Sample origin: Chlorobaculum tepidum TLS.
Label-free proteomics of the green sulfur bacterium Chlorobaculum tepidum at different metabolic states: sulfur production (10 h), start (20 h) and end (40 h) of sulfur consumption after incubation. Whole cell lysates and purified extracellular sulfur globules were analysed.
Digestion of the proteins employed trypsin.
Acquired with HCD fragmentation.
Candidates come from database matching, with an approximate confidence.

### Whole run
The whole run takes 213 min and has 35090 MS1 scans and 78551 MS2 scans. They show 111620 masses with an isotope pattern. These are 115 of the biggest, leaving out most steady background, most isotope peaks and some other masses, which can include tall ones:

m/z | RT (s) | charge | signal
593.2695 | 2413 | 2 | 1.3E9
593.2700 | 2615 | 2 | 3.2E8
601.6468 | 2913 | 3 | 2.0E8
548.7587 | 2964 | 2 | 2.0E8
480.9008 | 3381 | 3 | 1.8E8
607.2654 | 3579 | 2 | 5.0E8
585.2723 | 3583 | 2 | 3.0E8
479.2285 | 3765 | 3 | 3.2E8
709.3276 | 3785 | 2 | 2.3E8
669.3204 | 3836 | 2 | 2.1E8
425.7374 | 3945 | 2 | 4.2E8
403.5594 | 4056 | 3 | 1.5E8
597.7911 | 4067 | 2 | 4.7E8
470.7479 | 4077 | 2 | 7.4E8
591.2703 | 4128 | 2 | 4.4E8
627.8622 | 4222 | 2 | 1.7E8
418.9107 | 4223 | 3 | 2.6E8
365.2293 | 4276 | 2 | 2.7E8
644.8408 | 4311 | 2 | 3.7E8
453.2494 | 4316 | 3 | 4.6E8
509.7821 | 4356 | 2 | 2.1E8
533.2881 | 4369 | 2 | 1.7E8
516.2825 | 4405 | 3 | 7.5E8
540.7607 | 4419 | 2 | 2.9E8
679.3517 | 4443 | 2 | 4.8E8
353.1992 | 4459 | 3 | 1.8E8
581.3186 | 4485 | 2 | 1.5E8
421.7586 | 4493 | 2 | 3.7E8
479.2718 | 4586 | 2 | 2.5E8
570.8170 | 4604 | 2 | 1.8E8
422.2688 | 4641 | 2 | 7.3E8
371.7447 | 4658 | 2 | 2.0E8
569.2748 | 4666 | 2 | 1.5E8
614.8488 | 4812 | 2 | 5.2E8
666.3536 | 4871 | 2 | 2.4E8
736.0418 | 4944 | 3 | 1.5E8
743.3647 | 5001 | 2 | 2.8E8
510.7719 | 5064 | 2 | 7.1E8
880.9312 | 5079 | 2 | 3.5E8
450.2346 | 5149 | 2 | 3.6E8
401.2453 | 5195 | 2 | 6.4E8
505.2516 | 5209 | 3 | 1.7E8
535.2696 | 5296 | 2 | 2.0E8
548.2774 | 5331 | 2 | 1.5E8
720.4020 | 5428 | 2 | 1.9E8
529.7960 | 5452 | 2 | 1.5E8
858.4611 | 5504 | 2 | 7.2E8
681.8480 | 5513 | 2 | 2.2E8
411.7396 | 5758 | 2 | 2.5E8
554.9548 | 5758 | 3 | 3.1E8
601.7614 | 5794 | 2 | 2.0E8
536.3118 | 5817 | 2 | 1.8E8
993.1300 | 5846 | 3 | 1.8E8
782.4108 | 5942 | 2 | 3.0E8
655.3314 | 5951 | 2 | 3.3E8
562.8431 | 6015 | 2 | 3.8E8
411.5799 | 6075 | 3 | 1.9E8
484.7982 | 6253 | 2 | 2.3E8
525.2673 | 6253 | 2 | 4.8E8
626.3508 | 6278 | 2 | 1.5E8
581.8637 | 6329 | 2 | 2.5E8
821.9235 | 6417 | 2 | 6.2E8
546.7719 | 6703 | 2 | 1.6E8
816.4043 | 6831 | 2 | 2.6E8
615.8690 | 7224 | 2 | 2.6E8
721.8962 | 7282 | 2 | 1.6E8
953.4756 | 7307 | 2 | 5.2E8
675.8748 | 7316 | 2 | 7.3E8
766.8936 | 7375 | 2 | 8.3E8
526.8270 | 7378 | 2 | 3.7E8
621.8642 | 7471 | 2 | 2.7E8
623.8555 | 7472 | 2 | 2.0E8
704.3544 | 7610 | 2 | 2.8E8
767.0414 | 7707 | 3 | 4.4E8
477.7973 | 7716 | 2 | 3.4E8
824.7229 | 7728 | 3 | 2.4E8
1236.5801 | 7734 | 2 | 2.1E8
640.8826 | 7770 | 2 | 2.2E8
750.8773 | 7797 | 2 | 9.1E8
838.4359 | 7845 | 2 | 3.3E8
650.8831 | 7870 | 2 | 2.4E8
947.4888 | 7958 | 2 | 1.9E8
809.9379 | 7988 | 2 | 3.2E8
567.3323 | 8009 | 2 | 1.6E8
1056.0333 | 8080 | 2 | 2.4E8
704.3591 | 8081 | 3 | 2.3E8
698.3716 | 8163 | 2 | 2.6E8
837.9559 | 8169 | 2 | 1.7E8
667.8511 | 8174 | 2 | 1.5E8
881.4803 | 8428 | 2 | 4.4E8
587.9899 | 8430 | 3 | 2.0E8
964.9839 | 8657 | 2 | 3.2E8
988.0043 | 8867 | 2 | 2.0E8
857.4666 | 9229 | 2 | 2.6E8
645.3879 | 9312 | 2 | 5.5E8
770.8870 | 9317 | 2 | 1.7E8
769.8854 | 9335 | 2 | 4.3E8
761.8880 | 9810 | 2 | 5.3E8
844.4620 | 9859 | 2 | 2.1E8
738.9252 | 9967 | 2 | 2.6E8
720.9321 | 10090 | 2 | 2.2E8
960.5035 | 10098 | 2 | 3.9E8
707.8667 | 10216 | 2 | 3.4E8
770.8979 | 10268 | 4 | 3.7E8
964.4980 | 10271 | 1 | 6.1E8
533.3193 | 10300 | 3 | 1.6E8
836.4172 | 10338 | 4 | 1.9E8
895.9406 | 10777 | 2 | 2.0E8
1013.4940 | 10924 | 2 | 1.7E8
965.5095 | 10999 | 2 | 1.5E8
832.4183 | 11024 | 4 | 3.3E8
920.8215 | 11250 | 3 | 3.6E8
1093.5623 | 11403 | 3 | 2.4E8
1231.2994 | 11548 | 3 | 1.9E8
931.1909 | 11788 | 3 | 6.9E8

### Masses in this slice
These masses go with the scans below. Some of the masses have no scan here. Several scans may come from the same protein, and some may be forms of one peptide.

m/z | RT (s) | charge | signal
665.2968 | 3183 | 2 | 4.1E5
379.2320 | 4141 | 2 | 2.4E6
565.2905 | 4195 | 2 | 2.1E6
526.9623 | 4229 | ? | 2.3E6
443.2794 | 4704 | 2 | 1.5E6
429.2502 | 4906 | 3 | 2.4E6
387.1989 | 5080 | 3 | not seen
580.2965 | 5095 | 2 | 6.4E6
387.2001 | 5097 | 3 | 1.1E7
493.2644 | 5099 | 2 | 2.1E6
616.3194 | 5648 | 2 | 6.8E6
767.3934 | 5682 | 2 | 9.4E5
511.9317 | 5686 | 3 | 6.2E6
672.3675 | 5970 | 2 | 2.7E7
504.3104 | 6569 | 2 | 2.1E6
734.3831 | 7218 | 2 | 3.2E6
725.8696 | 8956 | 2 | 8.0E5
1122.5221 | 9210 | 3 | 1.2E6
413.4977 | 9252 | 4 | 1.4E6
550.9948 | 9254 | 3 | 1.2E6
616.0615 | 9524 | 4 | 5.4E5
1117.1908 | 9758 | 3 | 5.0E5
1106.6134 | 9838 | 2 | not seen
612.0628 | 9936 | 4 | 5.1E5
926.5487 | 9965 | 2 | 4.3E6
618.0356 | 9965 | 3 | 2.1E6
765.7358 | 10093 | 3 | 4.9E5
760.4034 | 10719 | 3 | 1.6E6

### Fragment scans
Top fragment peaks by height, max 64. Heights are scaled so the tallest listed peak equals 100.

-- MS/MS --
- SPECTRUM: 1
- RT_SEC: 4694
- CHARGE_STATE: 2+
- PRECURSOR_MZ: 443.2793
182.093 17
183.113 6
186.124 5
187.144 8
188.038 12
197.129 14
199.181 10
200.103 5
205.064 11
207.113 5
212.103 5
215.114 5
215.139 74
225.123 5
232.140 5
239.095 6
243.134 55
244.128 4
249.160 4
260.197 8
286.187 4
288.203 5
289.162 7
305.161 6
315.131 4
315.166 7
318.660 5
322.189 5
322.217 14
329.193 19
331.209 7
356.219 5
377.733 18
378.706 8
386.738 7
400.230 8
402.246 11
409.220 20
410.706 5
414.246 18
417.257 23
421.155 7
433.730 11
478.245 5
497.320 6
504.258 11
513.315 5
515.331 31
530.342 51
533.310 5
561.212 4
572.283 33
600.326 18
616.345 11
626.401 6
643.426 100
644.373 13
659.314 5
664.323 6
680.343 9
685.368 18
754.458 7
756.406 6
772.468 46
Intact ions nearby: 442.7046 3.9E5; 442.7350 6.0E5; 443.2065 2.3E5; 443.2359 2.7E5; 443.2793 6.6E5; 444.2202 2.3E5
Suggested sequence: LEIVGARK (prob. 85%)
From: PolyA polymerase family protein (CT0990, Q8KDQ5)
Marked peaks:
530.342: y5
643.426: y6
322.217: y6^2
772.468: y7
386.738: y7^2
243.134: b2
356.219: b3
286.187: y2-17
414.246: y4-17
513.315: y5-17
626.401: y6-17
754.458: y7-18
377.733: y7-18^2
225.123: b2-18
215.139: a2
Likely co-fragmented peptide: QAIYSFR (2+, m/z 442.74): b2 200.103, y2 322.189, y3 409.220, y4 572.283, y5 685.368, y6 756.406

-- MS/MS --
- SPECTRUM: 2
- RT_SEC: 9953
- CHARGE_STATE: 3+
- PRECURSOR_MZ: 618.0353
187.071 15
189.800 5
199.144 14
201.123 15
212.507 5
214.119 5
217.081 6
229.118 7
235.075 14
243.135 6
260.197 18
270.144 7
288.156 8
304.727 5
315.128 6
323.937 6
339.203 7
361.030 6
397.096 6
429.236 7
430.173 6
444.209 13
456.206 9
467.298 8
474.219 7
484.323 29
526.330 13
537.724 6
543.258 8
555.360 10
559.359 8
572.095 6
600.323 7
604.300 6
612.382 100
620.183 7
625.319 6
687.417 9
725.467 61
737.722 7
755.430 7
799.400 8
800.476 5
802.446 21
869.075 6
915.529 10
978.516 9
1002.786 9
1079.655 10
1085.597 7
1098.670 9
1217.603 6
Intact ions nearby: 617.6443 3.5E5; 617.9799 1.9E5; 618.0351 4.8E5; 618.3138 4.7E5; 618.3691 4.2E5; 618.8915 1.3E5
Suggested sequence: VVTDLNIGTTILGAPIVR (prob. 90%)
From: Pantothenate synthetase (panC, Q8KBY5)
Marked peaks:
484.323: y4
555.360: y5
612.382: y6
725.467: y7
199.144: b2
755.430: b7
467.298: y4-17
1079.655: y11-18
625.319: b6-17
201.123: int(VT)
217.081: int(TD)
229.118: int(DL)
339.203: int(LGAP)
429.236: int(VTDL)
444.209: int(TDLN)
Likely co-fragmented peptide: ADSSLVESM(+15.99)LDQWILK (3+, m/z 617.65): b2 187.071, y2 260.197, b5 474.219, y4 559.359, y5 687.417, y6 802.446, y7 915.529

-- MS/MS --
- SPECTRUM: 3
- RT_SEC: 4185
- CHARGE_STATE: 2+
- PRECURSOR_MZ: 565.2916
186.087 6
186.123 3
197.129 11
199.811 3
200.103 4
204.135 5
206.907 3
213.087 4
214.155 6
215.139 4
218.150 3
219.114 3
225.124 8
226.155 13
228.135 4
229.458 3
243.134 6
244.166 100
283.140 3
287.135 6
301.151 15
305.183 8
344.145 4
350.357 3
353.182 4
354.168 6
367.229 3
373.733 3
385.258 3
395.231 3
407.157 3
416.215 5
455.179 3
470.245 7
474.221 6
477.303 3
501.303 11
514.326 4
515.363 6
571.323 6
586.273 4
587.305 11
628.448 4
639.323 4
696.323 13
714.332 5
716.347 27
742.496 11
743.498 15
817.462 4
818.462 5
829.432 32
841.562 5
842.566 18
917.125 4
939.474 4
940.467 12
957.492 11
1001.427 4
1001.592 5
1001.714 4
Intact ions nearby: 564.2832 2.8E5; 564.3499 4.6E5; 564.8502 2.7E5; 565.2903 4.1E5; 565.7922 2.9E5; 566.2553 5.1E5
Suggested sequence: TAQLELDDPK (prob. 99%)
From: PolyA polymerase family protein (CT0990, Q8KDQ5)
Marked peaks:
244.166: y2
474.221: y4
587.305: y5
716.347: y6
829.432: y7
957.492: y8
301.151: b3
226.155: y2-18
939.474: y8-18
940.467: y8-17
470.245: y8-18^2
283.140: b3-18
200.103: int(AQ)
213.087: int(DP)
215.139: int(LE-28)
225.124: int(LE-18)
243.134: int(LE)
344.145: int(LDD)

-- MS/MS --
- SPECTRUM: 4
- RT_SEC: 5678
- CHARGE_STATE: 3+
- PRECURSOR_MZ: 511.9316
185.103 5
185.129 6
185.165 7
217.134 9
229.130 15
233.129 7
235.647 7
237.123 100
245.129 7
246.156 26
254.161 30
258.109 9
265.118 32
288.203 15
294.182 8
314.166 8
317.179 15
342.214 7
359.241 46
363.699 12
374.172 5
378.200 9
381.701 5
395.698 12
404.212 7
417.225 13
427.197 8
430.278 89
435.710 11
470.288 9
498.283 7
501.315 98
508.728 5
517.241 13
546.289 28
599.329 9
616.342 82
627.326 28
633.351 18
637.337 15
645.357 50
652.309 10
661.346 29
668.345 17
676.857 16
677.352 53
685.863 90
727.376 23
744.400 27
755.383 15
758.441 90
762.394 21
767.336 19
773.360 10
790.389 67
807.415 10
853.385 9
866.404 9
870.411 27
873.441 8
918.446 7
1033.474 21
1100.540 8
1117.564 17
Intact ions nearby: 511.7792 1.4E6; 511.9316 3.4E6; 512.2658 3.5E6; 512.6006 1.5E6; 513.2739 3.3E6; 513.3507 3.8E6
Suggested sequence: YPRPFEQDAALAR (prob. 99%)
From: Pantothenate synthetase (panC, Q8KBY5)
Marked peaks:
246.156: y2
359.241: y3
430.278: y4
501.315: y5
616.342: y6
744.400: y7
873.441: y8
1117.564: y10
637.337: y11^2
685.863: y12^2
417.225: b3
661.346: b5
790.389: b6
395.698: b6^2
918.446: b7
1033.474: b8
517.241: b8^2
229.130: y2-17
342.214: y3-17
727.376: y7-17
363.699: y7-18^2
1100.540: y10-17
676.857: y12-18^2
677.352: y12-17^2
773.360: b6-17
508.728: b8-17^2
233.129: a2
633.351: a5
762.394: a6
185.129: int(AL)
217.134: int(PF-28)
245.129: int(PF)
254.161: int(PR)
258.109: int(EQ)
374.172: int(PFE)
498.283: int(PRPF)
627.326: int(PRPFE)
755.383: int(PRPFEQ)

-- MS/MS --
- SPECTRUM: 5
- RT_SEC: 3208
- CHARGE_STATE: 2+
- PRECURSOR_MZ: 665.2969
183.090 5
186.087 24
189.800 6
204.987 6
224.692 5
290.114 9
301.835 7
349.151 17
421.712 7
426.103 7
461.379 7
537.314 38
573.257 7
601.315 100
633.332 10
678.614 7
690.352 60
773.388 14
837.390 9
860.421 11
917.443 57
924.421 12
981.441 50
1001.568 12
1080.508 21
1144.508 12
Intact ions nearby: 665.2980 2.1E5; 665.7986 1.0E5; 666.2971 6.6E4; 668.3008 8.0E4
Suggested sequence: no confident match

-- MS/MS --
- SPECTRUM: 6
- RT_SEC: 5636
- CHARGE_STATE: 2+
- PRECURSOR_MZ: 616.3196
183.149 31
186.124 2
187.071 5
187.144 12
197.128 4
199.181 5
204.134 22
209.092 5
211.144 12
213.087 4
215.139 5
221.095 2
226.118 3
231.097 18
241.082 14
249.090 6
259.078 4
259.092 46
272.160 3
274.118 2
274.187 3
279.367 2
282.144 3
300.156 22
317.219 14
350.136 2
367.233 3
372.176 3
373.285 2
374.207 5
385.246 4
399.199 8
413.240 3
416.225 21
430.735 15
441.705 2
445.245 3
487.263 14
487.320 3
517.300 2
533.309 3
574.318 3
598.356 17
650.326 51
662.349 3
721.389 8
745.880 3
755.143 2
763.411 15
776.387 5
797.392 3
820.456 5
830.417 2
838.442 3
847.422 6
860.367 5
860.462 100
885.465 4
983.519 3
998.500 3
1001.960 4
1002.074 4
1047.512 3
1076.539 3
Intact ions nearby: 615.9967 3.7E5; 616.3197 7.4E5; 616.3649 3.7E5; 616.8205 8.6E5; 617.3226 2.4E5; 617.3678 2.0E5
Suggested sequence: EEIPIYAPGSR (prob. 99%)
From: Orotate phosphoribosyltransferase (pyrE, Q8KG85)
Marked peaks:
416.225: y4
487.263: y5
650.326: y6
763.411: y7
860.462: y8
430.735: y8^2
259.092: b2
372.176: b3
399.199: y4-17
241.082: b2-18
231.097: a2
183.149: int(IP-28)
211.144: int(IP)
226.118: int(APG)
374.207: int(PIY)
445.245: int(PIYA)
Likely co-fragmented peptide: NKLTIEADIANETKER (3+, m/z 615.66): y5 662.349, y6 776.387, y7 847.422, b8 885.465

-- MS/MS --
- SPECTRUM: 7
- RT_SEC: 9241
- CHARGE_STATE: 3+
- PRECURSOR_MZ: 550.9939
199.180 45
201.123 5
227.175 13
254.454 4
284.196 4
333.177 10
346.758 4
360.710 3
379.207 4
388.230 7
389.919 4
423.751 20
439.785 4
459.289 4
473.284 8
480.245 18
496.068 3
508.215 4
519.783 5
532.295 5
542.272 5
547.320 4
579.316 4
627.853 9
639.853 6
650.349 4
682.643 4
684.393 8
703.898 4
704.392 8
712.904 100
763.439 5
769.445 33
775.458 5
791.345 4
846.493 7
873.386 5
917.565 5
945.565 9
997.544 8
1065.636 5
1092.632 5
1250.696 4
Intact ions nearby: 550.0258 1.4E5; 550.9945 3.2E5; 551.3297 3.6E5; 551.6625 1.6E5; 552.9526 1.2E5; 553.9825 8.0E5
Suggested sequence: LLGITRPHLAVFGEK (prob. 99%)
From: Pantothenate synthetase (panC, Q8KBY5)
Marked peaks:
333.177: y3
480.245: y4
579.316: y5
650.349: y6
763.439: y7
997.544: y9
627.853: y11^2
684.393: y12^2
712.904: y13^2
769.445: y14^2
227.175: b2
284.196: b3
703.898: y13-18^2
704.392: y13-17^2
199.180: a2

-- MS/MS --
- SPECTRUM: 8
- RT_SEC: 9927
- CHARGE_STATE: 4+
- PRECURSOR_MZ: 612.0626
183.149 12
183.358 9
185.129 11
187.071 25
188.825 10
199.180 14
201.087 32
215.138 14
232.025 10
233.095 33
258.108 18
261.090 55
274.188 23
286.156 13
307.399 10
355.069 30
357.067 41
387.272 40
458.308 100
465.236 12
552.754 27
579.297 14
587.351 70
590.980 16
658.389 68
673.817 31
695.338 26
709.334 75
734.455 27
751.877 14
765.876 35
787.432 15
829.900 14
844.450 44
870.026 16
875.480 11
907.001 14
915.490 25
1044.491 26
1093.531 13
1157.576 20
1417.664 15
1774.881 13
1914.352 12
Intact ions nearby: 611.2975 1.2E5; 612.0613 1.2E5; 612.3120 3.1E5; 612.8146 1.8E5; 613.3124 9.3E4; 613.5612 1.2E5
Suggested sequence: MEIDKDRTDLEAIAGEAEALVR (prob. 99%)
From: Pantothenate synthetase (panC, Q8KBY5)
Marked peaks:
274.188: y2
387.272: y3
458.308: y4
587.351: y5
658.389: y6
787.432: y7
844.450: y8
915.490: y9
261.090: b2
552.754: b9^2
673.817: b11^2
1417.664: b12
709.334: b12^2
765.876: b13^2
829.900: b15^2
233.095: a2
185.129: int(AI)
187.071: int(GE)
201.087: int(EA)
258.108: int(AGE)

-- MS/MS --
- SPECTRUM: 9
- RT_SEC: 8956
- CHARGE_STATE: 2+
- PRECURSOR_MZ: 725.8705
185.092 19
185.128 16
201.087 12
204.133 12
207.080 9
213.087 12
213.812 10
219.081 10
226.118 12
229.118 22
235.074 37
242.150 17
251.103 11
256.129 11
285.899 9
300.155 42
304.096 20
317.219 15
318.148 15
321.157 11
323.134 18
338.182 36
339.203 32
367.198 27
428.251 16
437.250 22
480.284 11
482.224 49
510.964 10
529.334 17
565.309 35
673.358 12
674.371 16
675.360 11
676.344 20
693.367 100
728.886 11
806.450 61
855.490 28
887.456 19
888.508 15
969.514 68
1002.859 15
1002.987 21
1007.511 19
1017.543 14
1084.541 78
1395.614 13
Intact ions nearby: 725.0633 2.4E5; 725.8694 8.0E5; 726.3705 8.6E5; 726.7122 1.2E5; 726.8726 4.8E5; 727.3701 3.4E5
Suggested sequence: (-17.03)-QAALDYIQQVYR (prob. 99%)
From: PolyA polymerase family protein (CT0990, Q8KDQ5)
Marked peaks:
338.182: y2
437.250: y3
565.309: y4
693.367: y5
806.450: y6
969.514: y7
1084.541: y8
367.198: b4
482.224: b5
321.157: y2-17
676.344: y5-17
226.118: a3
339.203: a4
185.128: int(AL)
229.118: int(LD)
242.150: int(IQ)
300.155: int(ALD)
Likely co-fragmented peptide: M(+15.99)SSIETLVEEIGK (2+, m/z 726.37): y2 204.133, b2 235.074, y3 317.219, y6 674.371, y8 888.508, y9 1017.543

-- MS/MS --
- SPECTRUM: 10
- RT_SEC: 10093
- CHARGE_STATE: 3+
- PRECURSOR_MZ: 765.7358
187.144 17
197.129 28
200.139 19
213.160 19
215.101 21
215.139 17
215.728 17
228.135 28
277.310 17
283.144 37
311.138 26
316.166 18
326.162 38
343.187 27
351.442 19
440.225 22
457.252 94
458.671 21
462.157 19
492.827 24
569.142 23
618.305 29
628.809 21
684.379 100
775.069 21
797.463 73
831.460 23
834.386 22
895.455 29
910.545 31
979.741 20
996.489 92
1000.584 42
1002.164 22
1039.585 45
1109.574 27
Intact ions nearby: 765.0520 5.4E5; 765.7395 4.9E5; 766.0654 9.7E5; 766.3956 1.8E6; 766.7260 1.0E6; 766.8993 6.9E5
Suggested sequence: WRPPVSGTDIM(+15.99)ELLNLPQGR (prob. 90%)
From: PolyA polymerase family protein (CT0990, Q8KDQ5)
Marked peaks:
457.252: y4
684.379: y6
797.463: y7
910.545: y8
1039.585: y9
343.187: b2
996.489: b9
1109.574: b10
628.809: b11^2
440.225: y4-17
326.162: b2-17
197.129: int(PV)
200.139: int(LN-28)
228.135: int(LN)

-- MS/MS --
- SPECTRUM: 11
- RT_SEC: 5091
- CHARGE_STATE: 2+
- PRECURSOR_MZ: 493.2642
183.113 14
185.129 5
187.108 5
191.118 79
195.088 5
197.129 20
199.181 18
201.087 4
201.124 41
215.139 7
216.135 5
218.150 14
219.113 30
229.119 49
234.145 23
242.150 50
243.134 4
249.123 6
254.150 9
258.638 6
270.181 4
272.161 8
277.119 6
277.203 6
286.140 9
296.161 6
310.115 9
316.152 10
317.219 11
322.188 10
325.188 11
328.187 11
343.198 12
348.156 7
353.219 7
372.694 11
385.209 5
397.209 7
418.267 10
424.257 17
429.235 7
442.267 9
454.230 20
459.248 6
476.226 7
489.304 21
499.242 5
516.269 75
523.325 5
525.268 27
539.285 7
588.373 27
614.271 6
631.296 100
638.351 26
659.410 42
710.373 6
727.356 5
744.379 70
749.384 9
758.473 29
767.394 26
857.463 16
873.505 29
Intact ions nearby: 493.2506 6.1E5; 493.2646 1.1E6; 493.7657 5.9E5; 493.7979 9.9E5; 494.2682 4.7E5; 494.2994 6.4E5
Suggested sequence: GALLDGHFR (prob. 99%)
From: Orotate phosphoribosyltransferase (pyrE, Q8KG85)
Marked peaks:
322.188: y2
459.248: y3
516.269: y4
258.638: y4^2
631.296: y5
316.152: y5^2
744.379: y6
372.694: y6^2
857.463: y7
429.235: y7^2
242.150: b3
499.242: y4-17
614.271: y5-17
727.356: y6-17
286.140: int(LDG)
310.115: int(DGH)

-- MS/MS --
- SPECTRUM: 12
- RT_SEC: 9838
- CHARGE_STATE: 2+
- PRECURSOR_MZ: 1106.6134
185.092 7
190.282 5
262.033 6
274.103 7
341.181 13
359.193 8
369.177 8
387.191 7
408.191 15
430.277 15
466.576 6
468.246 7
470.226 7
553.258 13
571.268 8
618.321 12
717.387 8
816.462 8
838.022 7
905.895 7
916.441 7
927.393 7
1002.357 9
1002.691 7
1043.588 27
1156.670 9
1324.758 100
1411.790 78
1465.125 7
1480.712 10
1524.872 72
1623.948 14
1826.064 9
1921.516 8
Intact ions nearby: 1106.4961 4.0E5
Suggested sequence: ESGITTVISPAIGGIVVGTEVGR (prob. 99%)
From: Orotate phosphoribosyltransferase (pyrE, Q8KG85)
Marked peaks:
618.321: y6
717.387: y7
816.462: y8
1043.588: y11
1156.670: y12
1324.758: y14
1411.790: y15
1524.872: y16
1623.948: y17
1826.064: y19
274.103: b3
387.191: b4
369.177: b4-18
470.226: b5-18
571.268: b6-18
359.193: a4
185.092: int(SP)

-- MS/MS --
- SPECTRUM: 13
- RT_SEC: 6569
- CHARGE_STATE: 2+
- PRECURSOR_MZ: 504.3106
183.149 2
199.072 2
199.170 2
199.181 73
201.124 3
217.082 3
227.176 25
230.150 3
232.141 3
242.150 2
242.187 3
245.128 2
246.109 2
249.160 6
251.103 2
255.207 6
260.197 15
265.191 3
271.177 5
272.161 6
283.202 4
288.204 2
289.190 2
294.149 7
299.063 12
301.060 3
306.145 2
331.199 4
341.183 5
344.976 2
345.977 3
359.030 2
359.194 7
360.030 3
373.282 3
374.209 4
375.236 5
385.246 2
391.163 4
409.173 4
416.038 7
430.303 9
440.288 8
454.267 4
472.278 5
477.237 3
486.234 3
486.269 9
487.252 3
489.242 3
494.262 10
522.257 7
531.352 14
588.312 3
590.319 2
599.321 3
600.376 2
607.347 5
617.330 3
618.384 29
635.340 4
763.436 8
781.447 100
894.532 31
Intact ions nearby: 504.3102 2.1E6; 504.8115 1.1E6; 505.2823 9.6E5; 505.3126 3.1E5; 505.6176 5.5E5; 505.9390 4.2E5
Suggested sequence: ILYSTGLLK (prob. 99%)
From: PolyA polymerase family protein (CT0990, Q8KDQ5)
Marked peaks:
260.197: y2
373.282: y3
430.303: y4
531.352: y5
618.384: y6
781.447: y7
894.532: y8
227.176: b2
635.340: b6
242.187: y2-18
600.376: y6-18
763.436: y7-18
617.330: b6-18
199.181: a2
607.347: a6
246.109: int(STG)
251.103: int(YS)
272.161: int(TGL)
359.194: int(STGL)
385.246: int(TGLL)
409.173: int(YSTG)

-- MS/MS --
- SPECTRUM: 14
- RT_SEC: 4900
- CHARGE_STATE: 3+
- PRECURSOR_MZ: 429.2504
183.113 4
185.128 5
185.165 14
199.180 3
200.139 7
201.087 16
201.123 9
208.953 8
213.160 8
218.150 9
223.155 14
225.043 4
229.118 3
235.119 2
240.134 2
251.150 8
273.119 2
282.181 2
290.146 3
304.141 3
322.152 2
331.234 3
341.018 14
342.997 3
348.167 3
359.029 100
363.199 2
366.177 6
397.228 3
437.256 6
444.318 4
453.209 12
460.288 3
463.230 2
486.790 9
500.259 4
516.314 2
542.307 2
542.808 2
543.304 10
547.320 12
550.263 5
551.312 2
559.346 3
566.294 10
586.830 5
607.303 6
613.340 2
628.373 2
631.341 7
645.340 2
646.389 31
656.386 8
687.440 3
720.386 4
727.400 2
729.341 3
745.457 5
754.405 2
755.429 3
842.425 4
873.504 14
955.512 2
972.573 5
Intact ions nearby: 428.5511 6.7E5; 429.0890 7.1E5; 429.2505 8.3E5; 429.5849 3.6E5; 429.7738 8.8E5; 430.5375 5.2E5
Suggested sequence: IAEVGEKDLLAK (prob. 99%)
From: PolyA polymerase family protein (CT0990, Q8KDQ5)
Marked peaks:
218.150: y2
331.234: y3
444.318: y4
559.346: y5
687.440: y6
873.504: y8
437.256: y8^2
972.573: y9
486.790: y9^2
551.312: y10^2
586.830: y11^2
185.128: b2
727.400: b7
842.425: b8
955.512: b9
200.139: y2-18
201.123: y2-17
542.307: y10-18^2
542.808: y10-18^2 13C
Likely co-fragmented peptide: SPHIDPALYDR (3+, m/z 428.55): y2 290.146, b3 322.152, y3 453.209, b5 550.263, y4 566.294

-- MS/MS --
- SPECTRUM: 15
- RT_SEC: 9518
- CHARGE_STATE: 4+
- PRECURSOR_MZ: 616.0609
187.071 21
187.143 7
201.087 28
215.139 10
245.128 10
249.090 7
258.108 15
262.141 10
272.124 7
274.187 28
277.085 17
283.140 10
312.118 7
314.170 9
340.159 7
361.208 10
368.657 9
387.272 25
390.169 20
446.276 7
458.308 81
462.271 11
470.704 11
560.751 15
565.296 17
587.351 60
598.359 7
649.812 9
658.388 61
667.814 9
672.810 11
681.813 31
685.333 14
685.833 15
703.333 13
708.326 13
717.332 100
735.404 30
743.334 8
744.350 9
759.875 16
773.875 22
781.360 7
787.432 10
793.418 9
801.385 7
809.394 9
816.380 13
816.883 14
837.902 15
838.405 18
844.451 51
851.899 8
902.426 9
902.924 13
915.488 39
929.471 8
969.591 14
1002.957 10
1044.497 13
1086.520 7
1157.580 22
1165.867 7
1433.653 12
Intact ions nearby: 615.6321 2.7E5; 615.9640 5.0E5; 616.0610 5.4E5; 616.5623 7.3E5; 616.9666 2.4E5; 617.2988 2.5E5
Against scan 8, the neutral mass is about 15.99 Da heavier. Shared peaks include scan 8's y2, y3, y4, y5, y6, y7, y8 and y9. Moved by the same mass, divided by the ion's charge: that scan's b2 to 277.085, b9^2 to 560.751, b11^2 to 681.813, b12 to 1433.653, b12^2 to 717.332.
Suggested sequence: M(+15.99)EIDKDRTDLEAIAGEAEALVR (prob. 99%)
From: Pantothenate synthetase (panC, Q8KBY5)
Marked peaks:
274.187: y2
387.272: y3
458.308: y4
587.351: y5
658.388: y6
787.432: y7
844.451: y8
915.488: y9
277.085: b2
390.169: b3
560.751: b9^2
681.813: b11^2
1433.653: b12
717.332: b12^2
773.875: b13^2
809.394: b14^2
837.902: b15^2
902.426: b16^2
672.810: b11-18^2
708.326: b12-18^2
249.090: a2
187.071: int(GE)
201.087: int(EA)
258.108: int(AGE)
272.124: int(AEA)
314.170: int(LEA)
838.405: b15^2 13C
902.924: b16^2 13C

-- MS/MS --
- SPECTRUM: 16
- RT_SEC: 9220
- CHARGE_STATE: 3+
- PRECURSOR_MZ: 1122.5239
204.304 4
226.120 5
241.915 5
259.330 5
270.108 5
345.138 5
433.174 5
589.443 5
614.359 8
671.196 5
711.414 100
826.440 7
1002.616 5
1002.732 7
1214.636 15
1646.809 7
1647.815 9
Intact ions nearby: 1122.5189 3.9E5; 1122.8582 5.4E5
Suggested sequence: SAGVDYLFAPSTEAM(+15.99)YPDGYSTSIDPGPIATR (prob. 60%)
From: Pantothenate synthetase (panC, Q8KBY5), if the peptide is right
Marked peaks:
614.359: y6
711.414: y7
826.440: y8
1214.636: y12
1646.809: y16
270.108: int(PDG)
433.174: int(YPDG)
1647.815: y16 13C

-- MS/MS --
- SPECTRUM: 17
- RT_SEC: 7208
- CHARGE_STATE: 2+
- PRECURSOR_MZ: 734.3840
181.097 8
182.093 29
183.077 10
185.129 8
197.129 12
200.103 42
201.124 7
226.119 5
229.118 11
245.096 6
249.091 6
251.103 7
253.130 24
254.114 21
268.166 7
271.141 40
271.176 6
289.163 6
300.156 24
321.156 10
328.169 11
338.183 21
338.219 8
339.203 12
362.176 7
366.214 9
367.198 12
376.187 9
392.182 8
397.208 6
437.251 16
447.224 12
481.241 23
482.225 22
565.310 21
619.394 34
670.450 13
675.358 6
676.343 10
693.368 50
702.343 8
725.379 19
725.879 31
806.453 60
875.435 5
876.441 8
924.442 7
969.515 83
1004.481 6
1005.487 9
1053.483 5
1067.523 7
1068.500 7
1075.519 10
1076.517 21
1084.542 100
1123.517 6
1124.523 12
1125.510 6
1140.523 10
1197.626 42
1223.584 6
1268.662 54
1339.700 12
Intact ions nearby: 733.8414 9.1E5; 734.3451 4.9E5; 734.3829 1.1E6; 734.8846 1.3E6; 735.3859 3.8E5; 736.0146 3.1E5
Against scan 9, this peptide measures about 17.03 Da heavier. Shared peaks include scan 9's y2, y3, y4, y5, y6, y7 and y8.
Suggested sequence: QAALDYIQQVYR (prob. 99%)
From: PolyA polymerase family protein (CT0990, Q8KDQ5)
Marked peaks:
338.183: y2
437.251: y3
565.310: y4
693.368: y5
806.453: y6
969.515: y7
1084.542: y8
1197.626: y9
1268.662: y10
1339.700: y11
200.103: b2
271.141: b3
321.156: y2-17
676.343: y5-17
1067.523: y8-17
182.093: b2-18
183.077: b2-17
253.130: b3-18
254.114: b3-17
366.214: b4-18
367.198: b4-17
481.241: b5-18
482.225: b5-17
725.379: p-18^2
185.129: int(AL)
201.124: int(LD-28)
229.118: int(LD)
300.156: int(ALD)
392.182: int(LDY)
725.879: p-18^2 13C

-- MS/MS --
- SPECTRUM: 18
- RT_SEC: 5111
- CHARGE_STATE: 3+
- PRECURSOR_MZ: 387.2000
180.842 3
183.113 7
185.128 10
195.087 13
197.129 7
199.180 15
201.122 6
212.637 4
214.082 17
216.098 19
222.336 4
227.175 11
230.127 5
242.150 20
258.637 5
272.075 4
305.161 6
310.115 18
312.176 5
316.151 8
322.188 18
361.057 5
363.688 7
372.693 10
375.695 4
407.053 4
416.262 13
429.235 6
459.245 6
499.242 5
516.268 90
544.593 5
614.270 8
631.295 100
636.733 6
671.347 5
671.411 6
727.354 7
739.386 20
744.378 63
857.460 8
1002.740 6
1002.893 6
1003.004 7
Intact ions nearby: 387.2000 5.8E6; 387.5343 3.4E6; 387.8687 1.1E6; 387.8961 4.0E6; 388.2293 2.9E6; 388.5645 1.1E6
Compared with scan 11, this peptide measures about 174.06 Da heavier. The two peak together, so the shorter may have broken off the longer in the ion source. The peaks in common include that scan's y4, y4^2, y5, y5^2, y6, y6^2, y7 and y7^2.
Suggested sequence: SSGALLDGHFR (prob. 99%)
From: Orotate phosphoribosyltransferase (pyrE, Q8KG85)
Marked peaks:
322.188: y2
459.245: y3
230.127: y3^2
516.268: y4
258.637: y4^2
631.295: y5
316.151: y5^2
744.378: y6
372.693: y6^2
857.460: y7
429.235: y7^2
305.161: y2-17
499.242: y4-17
614.270: y5-17
727.354: y6-17
363.688: y6-18^2
214.082: b3-18
185.128: int(AL)
195.087: int(GH)
199.180: int(LL-28)
216.098: int(SGA)
227.175: int(LL)
242.150: int(GAL)
310.115: int(DGH)

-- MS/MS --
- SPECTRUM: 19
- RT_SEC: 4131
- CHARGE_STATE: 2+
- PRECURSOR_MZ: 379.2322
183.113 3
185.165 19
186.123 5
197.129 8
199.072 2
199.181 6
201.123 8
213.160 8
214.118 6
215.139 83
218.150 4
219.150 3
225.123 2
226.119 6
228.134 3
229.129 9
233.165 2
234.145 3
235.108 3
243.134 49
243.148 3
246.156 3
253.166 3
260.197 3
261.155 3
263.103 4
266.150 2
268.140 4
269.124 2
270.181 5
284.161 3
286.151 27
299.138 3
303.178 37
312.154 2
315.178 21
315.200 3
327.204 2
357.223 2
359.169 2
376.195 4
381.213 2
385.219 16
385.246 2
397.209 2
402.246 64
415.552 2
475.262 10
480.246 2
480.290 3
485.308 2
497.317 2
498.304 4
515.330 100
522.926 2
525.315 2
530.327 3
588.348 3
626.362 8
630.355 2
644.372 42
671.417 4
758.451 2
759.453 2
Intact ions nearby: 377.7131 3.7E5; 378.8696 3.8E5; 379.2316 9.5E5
Against scan 1, this peptide measures about 128.09 Da lighter. The peaks in common include that scan's b2. Moved by the same mass: scan 1's y5 to 402.246 (y4 here), y6 to 515.330 (y5 here), y7 to 644.372 (y6 here).
Suggested sequence: LEIVGAR (prob. 99%)
From: PolyA polymerase family protein (CT0990, Q8KDQ5)
Marked peaks:
246.156: y2
303.178: y3
402.246: y4
515.330: y5
644.372: y6
243.134: b2
229.129: y2-17
286.151: y3-17
385.219: y4-17
498.304: y5-17
626.362: y6-18
225.123: b2-18
215.139: a2
185.165: int(IV-28)
213.160: int(IV)
228.134: int(VGA)
270.181: int(IVG)

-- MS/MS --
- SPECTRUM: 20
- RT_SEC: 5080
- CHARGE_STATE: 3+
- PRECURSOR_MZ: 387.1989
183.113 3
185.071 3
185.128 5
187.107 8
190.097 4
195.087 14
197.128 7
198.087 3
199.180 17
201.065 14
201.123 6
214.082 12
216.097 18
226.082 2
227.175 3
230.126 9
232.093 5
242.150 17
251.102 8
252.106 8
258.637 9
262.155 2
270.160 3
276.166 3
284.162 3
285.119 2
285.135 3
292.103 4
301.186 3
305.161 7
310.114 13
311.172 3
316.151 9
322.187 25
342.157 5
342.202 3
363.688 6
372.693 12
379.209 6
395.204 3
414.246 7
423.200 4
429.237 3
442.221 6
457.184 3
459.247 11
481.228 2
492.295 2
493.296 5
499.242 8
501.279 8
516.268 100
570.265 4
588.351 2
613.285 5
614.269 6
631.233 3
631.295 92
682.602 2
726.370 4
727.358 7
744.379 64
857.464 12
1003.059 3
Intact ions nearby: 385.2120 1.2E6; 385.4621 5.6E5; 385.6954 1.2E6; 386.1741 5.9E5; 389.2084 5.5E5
Same precursor as scan 18. The peaks in common include that scan's y4, y4^2, y5, y5^2, y6, y6^2, y7 and y7^2.
Suggested sequence: SSGALLDGHFR (prob. 99%)
From: Orotate phosphoribosyltransferase (pyrE, Q8KG85)
Marked peaks:
322.187: y2
459.247: y3
230.126: y3^2
516.268: y4
258.637: y4^2
631.295: y5
316.151: y5^2
744.379: y6
372.693: y6^2
857.464: y7
429.237: y7^2
232.093: b3
305.161: y2-17
442.221: y3-17
499.242: y4-17
613.285: y5-18
614.269: y5-17
726.370: y6-18
727.358: y6-17
363.688: y6-18^2
214.082: b3-18
285.119: b4-18
185.128: int(AL)
195.087: int(GH)
198.087: int(SGA-18)
199.180: int(LL-28)
216.097: int(SGA)
227.175: int(LL)
242.150: int(GAL)
285.135: int(HF)
310.114: int(DGH)
342.157: int(GHF)
342.202: int(LLD)
423.200: int(LDGH)
457.184: int(DGHF)

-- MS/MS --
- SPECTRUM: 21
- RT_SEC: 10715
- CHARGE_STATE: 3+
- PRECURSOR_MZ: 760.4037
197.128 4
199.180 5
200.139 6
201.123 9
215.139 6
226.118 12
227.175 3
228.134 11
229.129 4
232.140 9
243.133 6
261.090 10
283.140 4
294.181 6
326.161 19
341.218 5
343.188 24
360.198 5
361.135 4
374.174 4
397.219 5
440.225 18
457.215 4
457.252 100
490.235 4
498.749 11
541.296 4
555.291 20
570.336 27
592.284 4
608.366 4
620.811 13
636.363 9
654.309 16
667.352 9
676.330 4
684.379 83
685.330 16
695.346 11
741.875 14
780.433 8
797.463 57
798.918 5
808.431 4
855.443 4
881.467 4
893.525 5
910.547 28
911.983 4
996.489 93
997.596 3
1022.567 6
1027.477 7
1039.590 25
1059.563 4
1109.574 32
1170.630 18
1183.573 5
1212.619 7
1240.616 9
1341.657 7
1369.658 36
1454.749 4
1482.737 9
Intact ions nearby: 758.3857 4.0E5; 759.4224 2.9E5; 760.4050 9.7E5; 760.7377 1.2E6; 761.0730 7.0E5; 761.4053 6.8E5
Against scan 10, this peptide measures about 16.00 Da lighter. Recurring here: that scan's b2, b9, b10, y4, y6, y7, y8 and y9. Moved by the same mass, divided by the ion's charge: scan 10's b11^2 to 620.811.
Suggested sequence: WRPPVSGTDIMELLNLPQGR (prob. 99%)
From: PolyA polymerase family protein (CT0990, Q8KDQ5)
Marked peaks:
232.140: y2
360.198: y3
457.252: y4
229.129: y4^2
570.336: y5
684.379: y6
797.463: y7
910.547: y8
1039.590: y9
1170.630: y10
343.188: b2
636.363: b5
881.467: b8
996.489: b9
498.749: b9^2
1109.574: b10
555.291: b10^2
1240.616: b11
620.811: b11^2
1369.658: b12
685.330: b12^2
1482.737: b13
741.875: b13^2
855.443: b15^2
911.983: b16^2
440.225: y4-17
667.352: y6-17
780.433: y7-17
893.525: y8-17
1022.567: y9-17
326.161: b2-17
490.235: b9-17^2
676.330: b12-18^2
608.366: a5
1212.619: a11
1341.657: a12
1454.749: a13
197.128: int(PV)
199.180: int(LL-28)
200.139: int(LN-28)
215.139: int(EL-28)
226.118: int(PQ)
227.175: int(LL)
228.134: int(LN)
243.133: int(EL)
261.090: int(ME)
283.140: int(PQG)
294.181: int(PPV)
341.218: int(LLN)
361.135: int(SGTD)
374.174: int(IME)

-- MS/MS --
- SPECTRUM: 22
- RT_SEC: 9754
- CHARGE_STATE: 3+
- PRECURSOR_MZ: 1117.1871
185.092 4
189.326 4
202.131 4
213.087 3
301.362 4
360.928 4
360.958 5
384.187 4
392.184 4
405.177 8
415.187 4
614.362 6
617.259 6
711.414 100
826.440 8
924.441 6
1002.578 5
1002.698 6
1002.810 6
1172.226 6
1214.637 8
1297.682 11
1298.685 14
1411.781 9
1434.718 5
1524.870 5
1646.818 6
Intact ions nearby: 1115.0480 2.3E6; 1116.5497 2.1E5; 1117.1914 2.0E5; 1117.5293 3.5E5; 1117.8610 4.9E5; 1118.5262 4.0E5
Suggested sequence: SAGVDYLFAPSTEAMYPDGYSTSIDPGPIATR (prob. 60%)
From: Pantothenate synthetase (panC, Q8KBY5), if the peptide is right
Marked peaks:
614.362: y6
711.414: y7
826.440: y8
1214.637: y12
1434.718: y14
924.441: b9
185.092: int(PS)
213.087: int(PD)
392.184: int(DYL)
617.259: int(PSTEAM)

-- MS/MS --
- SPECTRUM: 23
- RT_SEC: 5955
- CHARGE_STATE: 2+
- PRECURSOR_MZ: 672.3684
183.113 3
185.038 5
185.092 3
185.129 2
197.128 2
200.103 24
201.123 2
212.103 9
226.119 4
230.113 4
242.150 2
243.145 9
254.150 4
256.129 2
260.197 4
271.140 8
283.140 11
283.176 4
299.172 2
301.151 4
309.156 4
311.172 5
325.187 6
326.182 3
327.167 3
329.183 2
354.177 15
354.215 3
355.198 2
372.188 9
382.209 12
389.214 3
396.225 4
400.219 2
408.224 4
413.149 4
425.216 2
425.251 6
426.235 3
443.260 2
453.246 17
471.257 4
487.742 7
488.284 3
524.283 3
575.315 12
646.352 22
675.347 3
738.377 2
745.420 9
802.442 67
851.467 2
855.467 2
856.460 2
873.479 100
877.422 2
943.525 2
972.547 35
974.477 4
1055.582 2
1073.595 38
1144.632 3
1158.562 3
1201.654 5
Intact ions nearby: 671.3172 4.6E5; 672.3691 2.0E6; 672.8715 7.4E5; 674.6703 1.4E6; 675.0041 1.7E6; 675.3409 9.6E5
Suggested sequence: AAGATVAGVASVVDR (prob. 99%)
From: Orotate phosphoribosyltransferase (pyrE, Q8KG85)
Marked peaks:
389.214: y3
488.284: y4
575.315: y5
646.352: y6
745.420: y7
802.442: y8
873.479: y9
972.547: y10
1073.595: y11
1144.632: y12
1201.654: y13
200.103: b3
271.140: b4
372.188: b5
471.257: b6
856.460: b11
855.467: y9-18
1055.582: y11-18
354.177: b5-18
453.246: b6-18
524.283: b7-18
243.145: a4
443.260: a6
183.113: int(TV-18)
201.123: int(TV)
212.103: int(GAT-18)
230.113: int(GAT)
299.172: int(AGVA)
301.151: int(AGAT)
329.183: int(GATV)

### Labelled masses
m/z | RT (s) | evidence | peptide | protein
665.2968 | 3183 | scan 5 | unassigned | -
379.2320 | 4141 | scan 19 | LEIVGAR | PolyA polymerase family protein (Q8KDQ5)
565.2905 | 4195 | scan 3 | TAQLELDDPK | PolyA polymerase family protein (Q8KDQ5)
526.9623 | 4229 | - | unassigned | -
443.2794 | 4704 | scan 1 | LEIVGARK | PolyA polymerase family protein (Q8KDQ5)
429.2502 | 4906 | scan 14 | IAEVGEKDLLAK | PolyA polymerase family protein (Q8KDQ5)
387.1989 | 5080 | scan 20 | SSGALLDGHFR | pyrE
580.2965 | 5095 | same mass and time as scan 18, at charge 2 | SSGALLDGHFR | pyrE
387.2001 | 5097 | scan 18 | SSGALLDGHFR | pyrE
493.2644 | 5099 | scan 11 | GALLDGHFR | pyrE
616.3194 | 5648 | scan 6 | EEIPIYAPGSR | pyrE
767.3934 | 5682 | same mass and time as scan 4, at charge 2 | YPRPFEQDAALAR | panC
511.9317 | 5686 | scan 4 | YPRPFEQDAALAR | panC
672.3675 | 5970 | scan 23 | AAGATVAGVASVVDR | pyrE
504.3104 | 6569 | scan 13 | ILYSTGLLK | PolyA polymerase family protein (Q8KDQ5)
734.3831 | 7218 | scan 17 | QAALDYIQQVYR | PolyA polymerase family protein (Q8KDQ5)
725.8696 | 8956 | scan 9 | (-17.03)-QAALDYIQQVYR | PolyA polymerase family protein (Q8KDQ5)
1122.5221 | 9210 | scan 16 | SAGVDYLFAPSTEAM(+15.99)YPDGYSTSIDPGPIATR (uncertain) | panC, if the peptide is right
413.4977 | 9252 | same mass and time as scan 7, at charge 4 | LLGITRPHLAVFGEK | panC
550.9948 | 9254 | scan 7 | LLGITRPHLAVFGEK | panC
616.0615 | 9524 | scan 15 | M(+15.99)EIDKDRTDLEAIAGEAEALVR | panC
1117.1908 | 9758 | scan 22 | SAGVDYLFAPSTEAMYPDGYSTSIDPGPIATR (uncertain) | panC, if the peptide is right
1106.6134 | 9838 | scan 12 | ESGITTVISPAIGGIVVGTEVGR | pyrE
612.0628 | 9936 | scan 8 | MEIDKDRTDLEAIAGEAEALVR | panC
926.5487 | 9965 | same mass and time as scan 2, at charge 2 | VVTDLNIGTTILGAPIVR | panC
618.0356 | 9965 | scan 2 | VVTDLNIGTTILGAPIVR | panC
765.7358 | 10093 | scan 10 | WRPPVSGTDIM(+15.99)ELLNLPQGR | PolyA polymerase family protein (Q8KDQ5)
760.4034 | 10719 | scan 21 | WRPPVSGTDIMELLNLPQGR | PolyA polymerase family protein (Q8KDQ5)

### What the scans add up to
- Scans 1, 3, 9, 10, 13, 14, 17, 19 and 21: 7 peptides of PolyA polymerase family protein (CT0990, Q8KDQ5). These scans cover residues 78-87, 93-100, 231-239, 402-433 and 456-467 of its 475 residues.
- Scans 2, 4, 7, 8 and 15: 4 peptides of Pantothenate synthetase (panC, Q8KBY5). These scans cover residues 71-83, 135-149, 160-177 and 211-232 of its 284 residues. Scans 16 and 22 may belong here too.
- Scans 6, 11, 12, 18, 20 and 23: 5 peptides of Orotate phosphoribosyltransferase (pyrE, Q8KG85). These scans cover residues 4-14, 50-72, 124-138 and 170-180 of its 185 residues.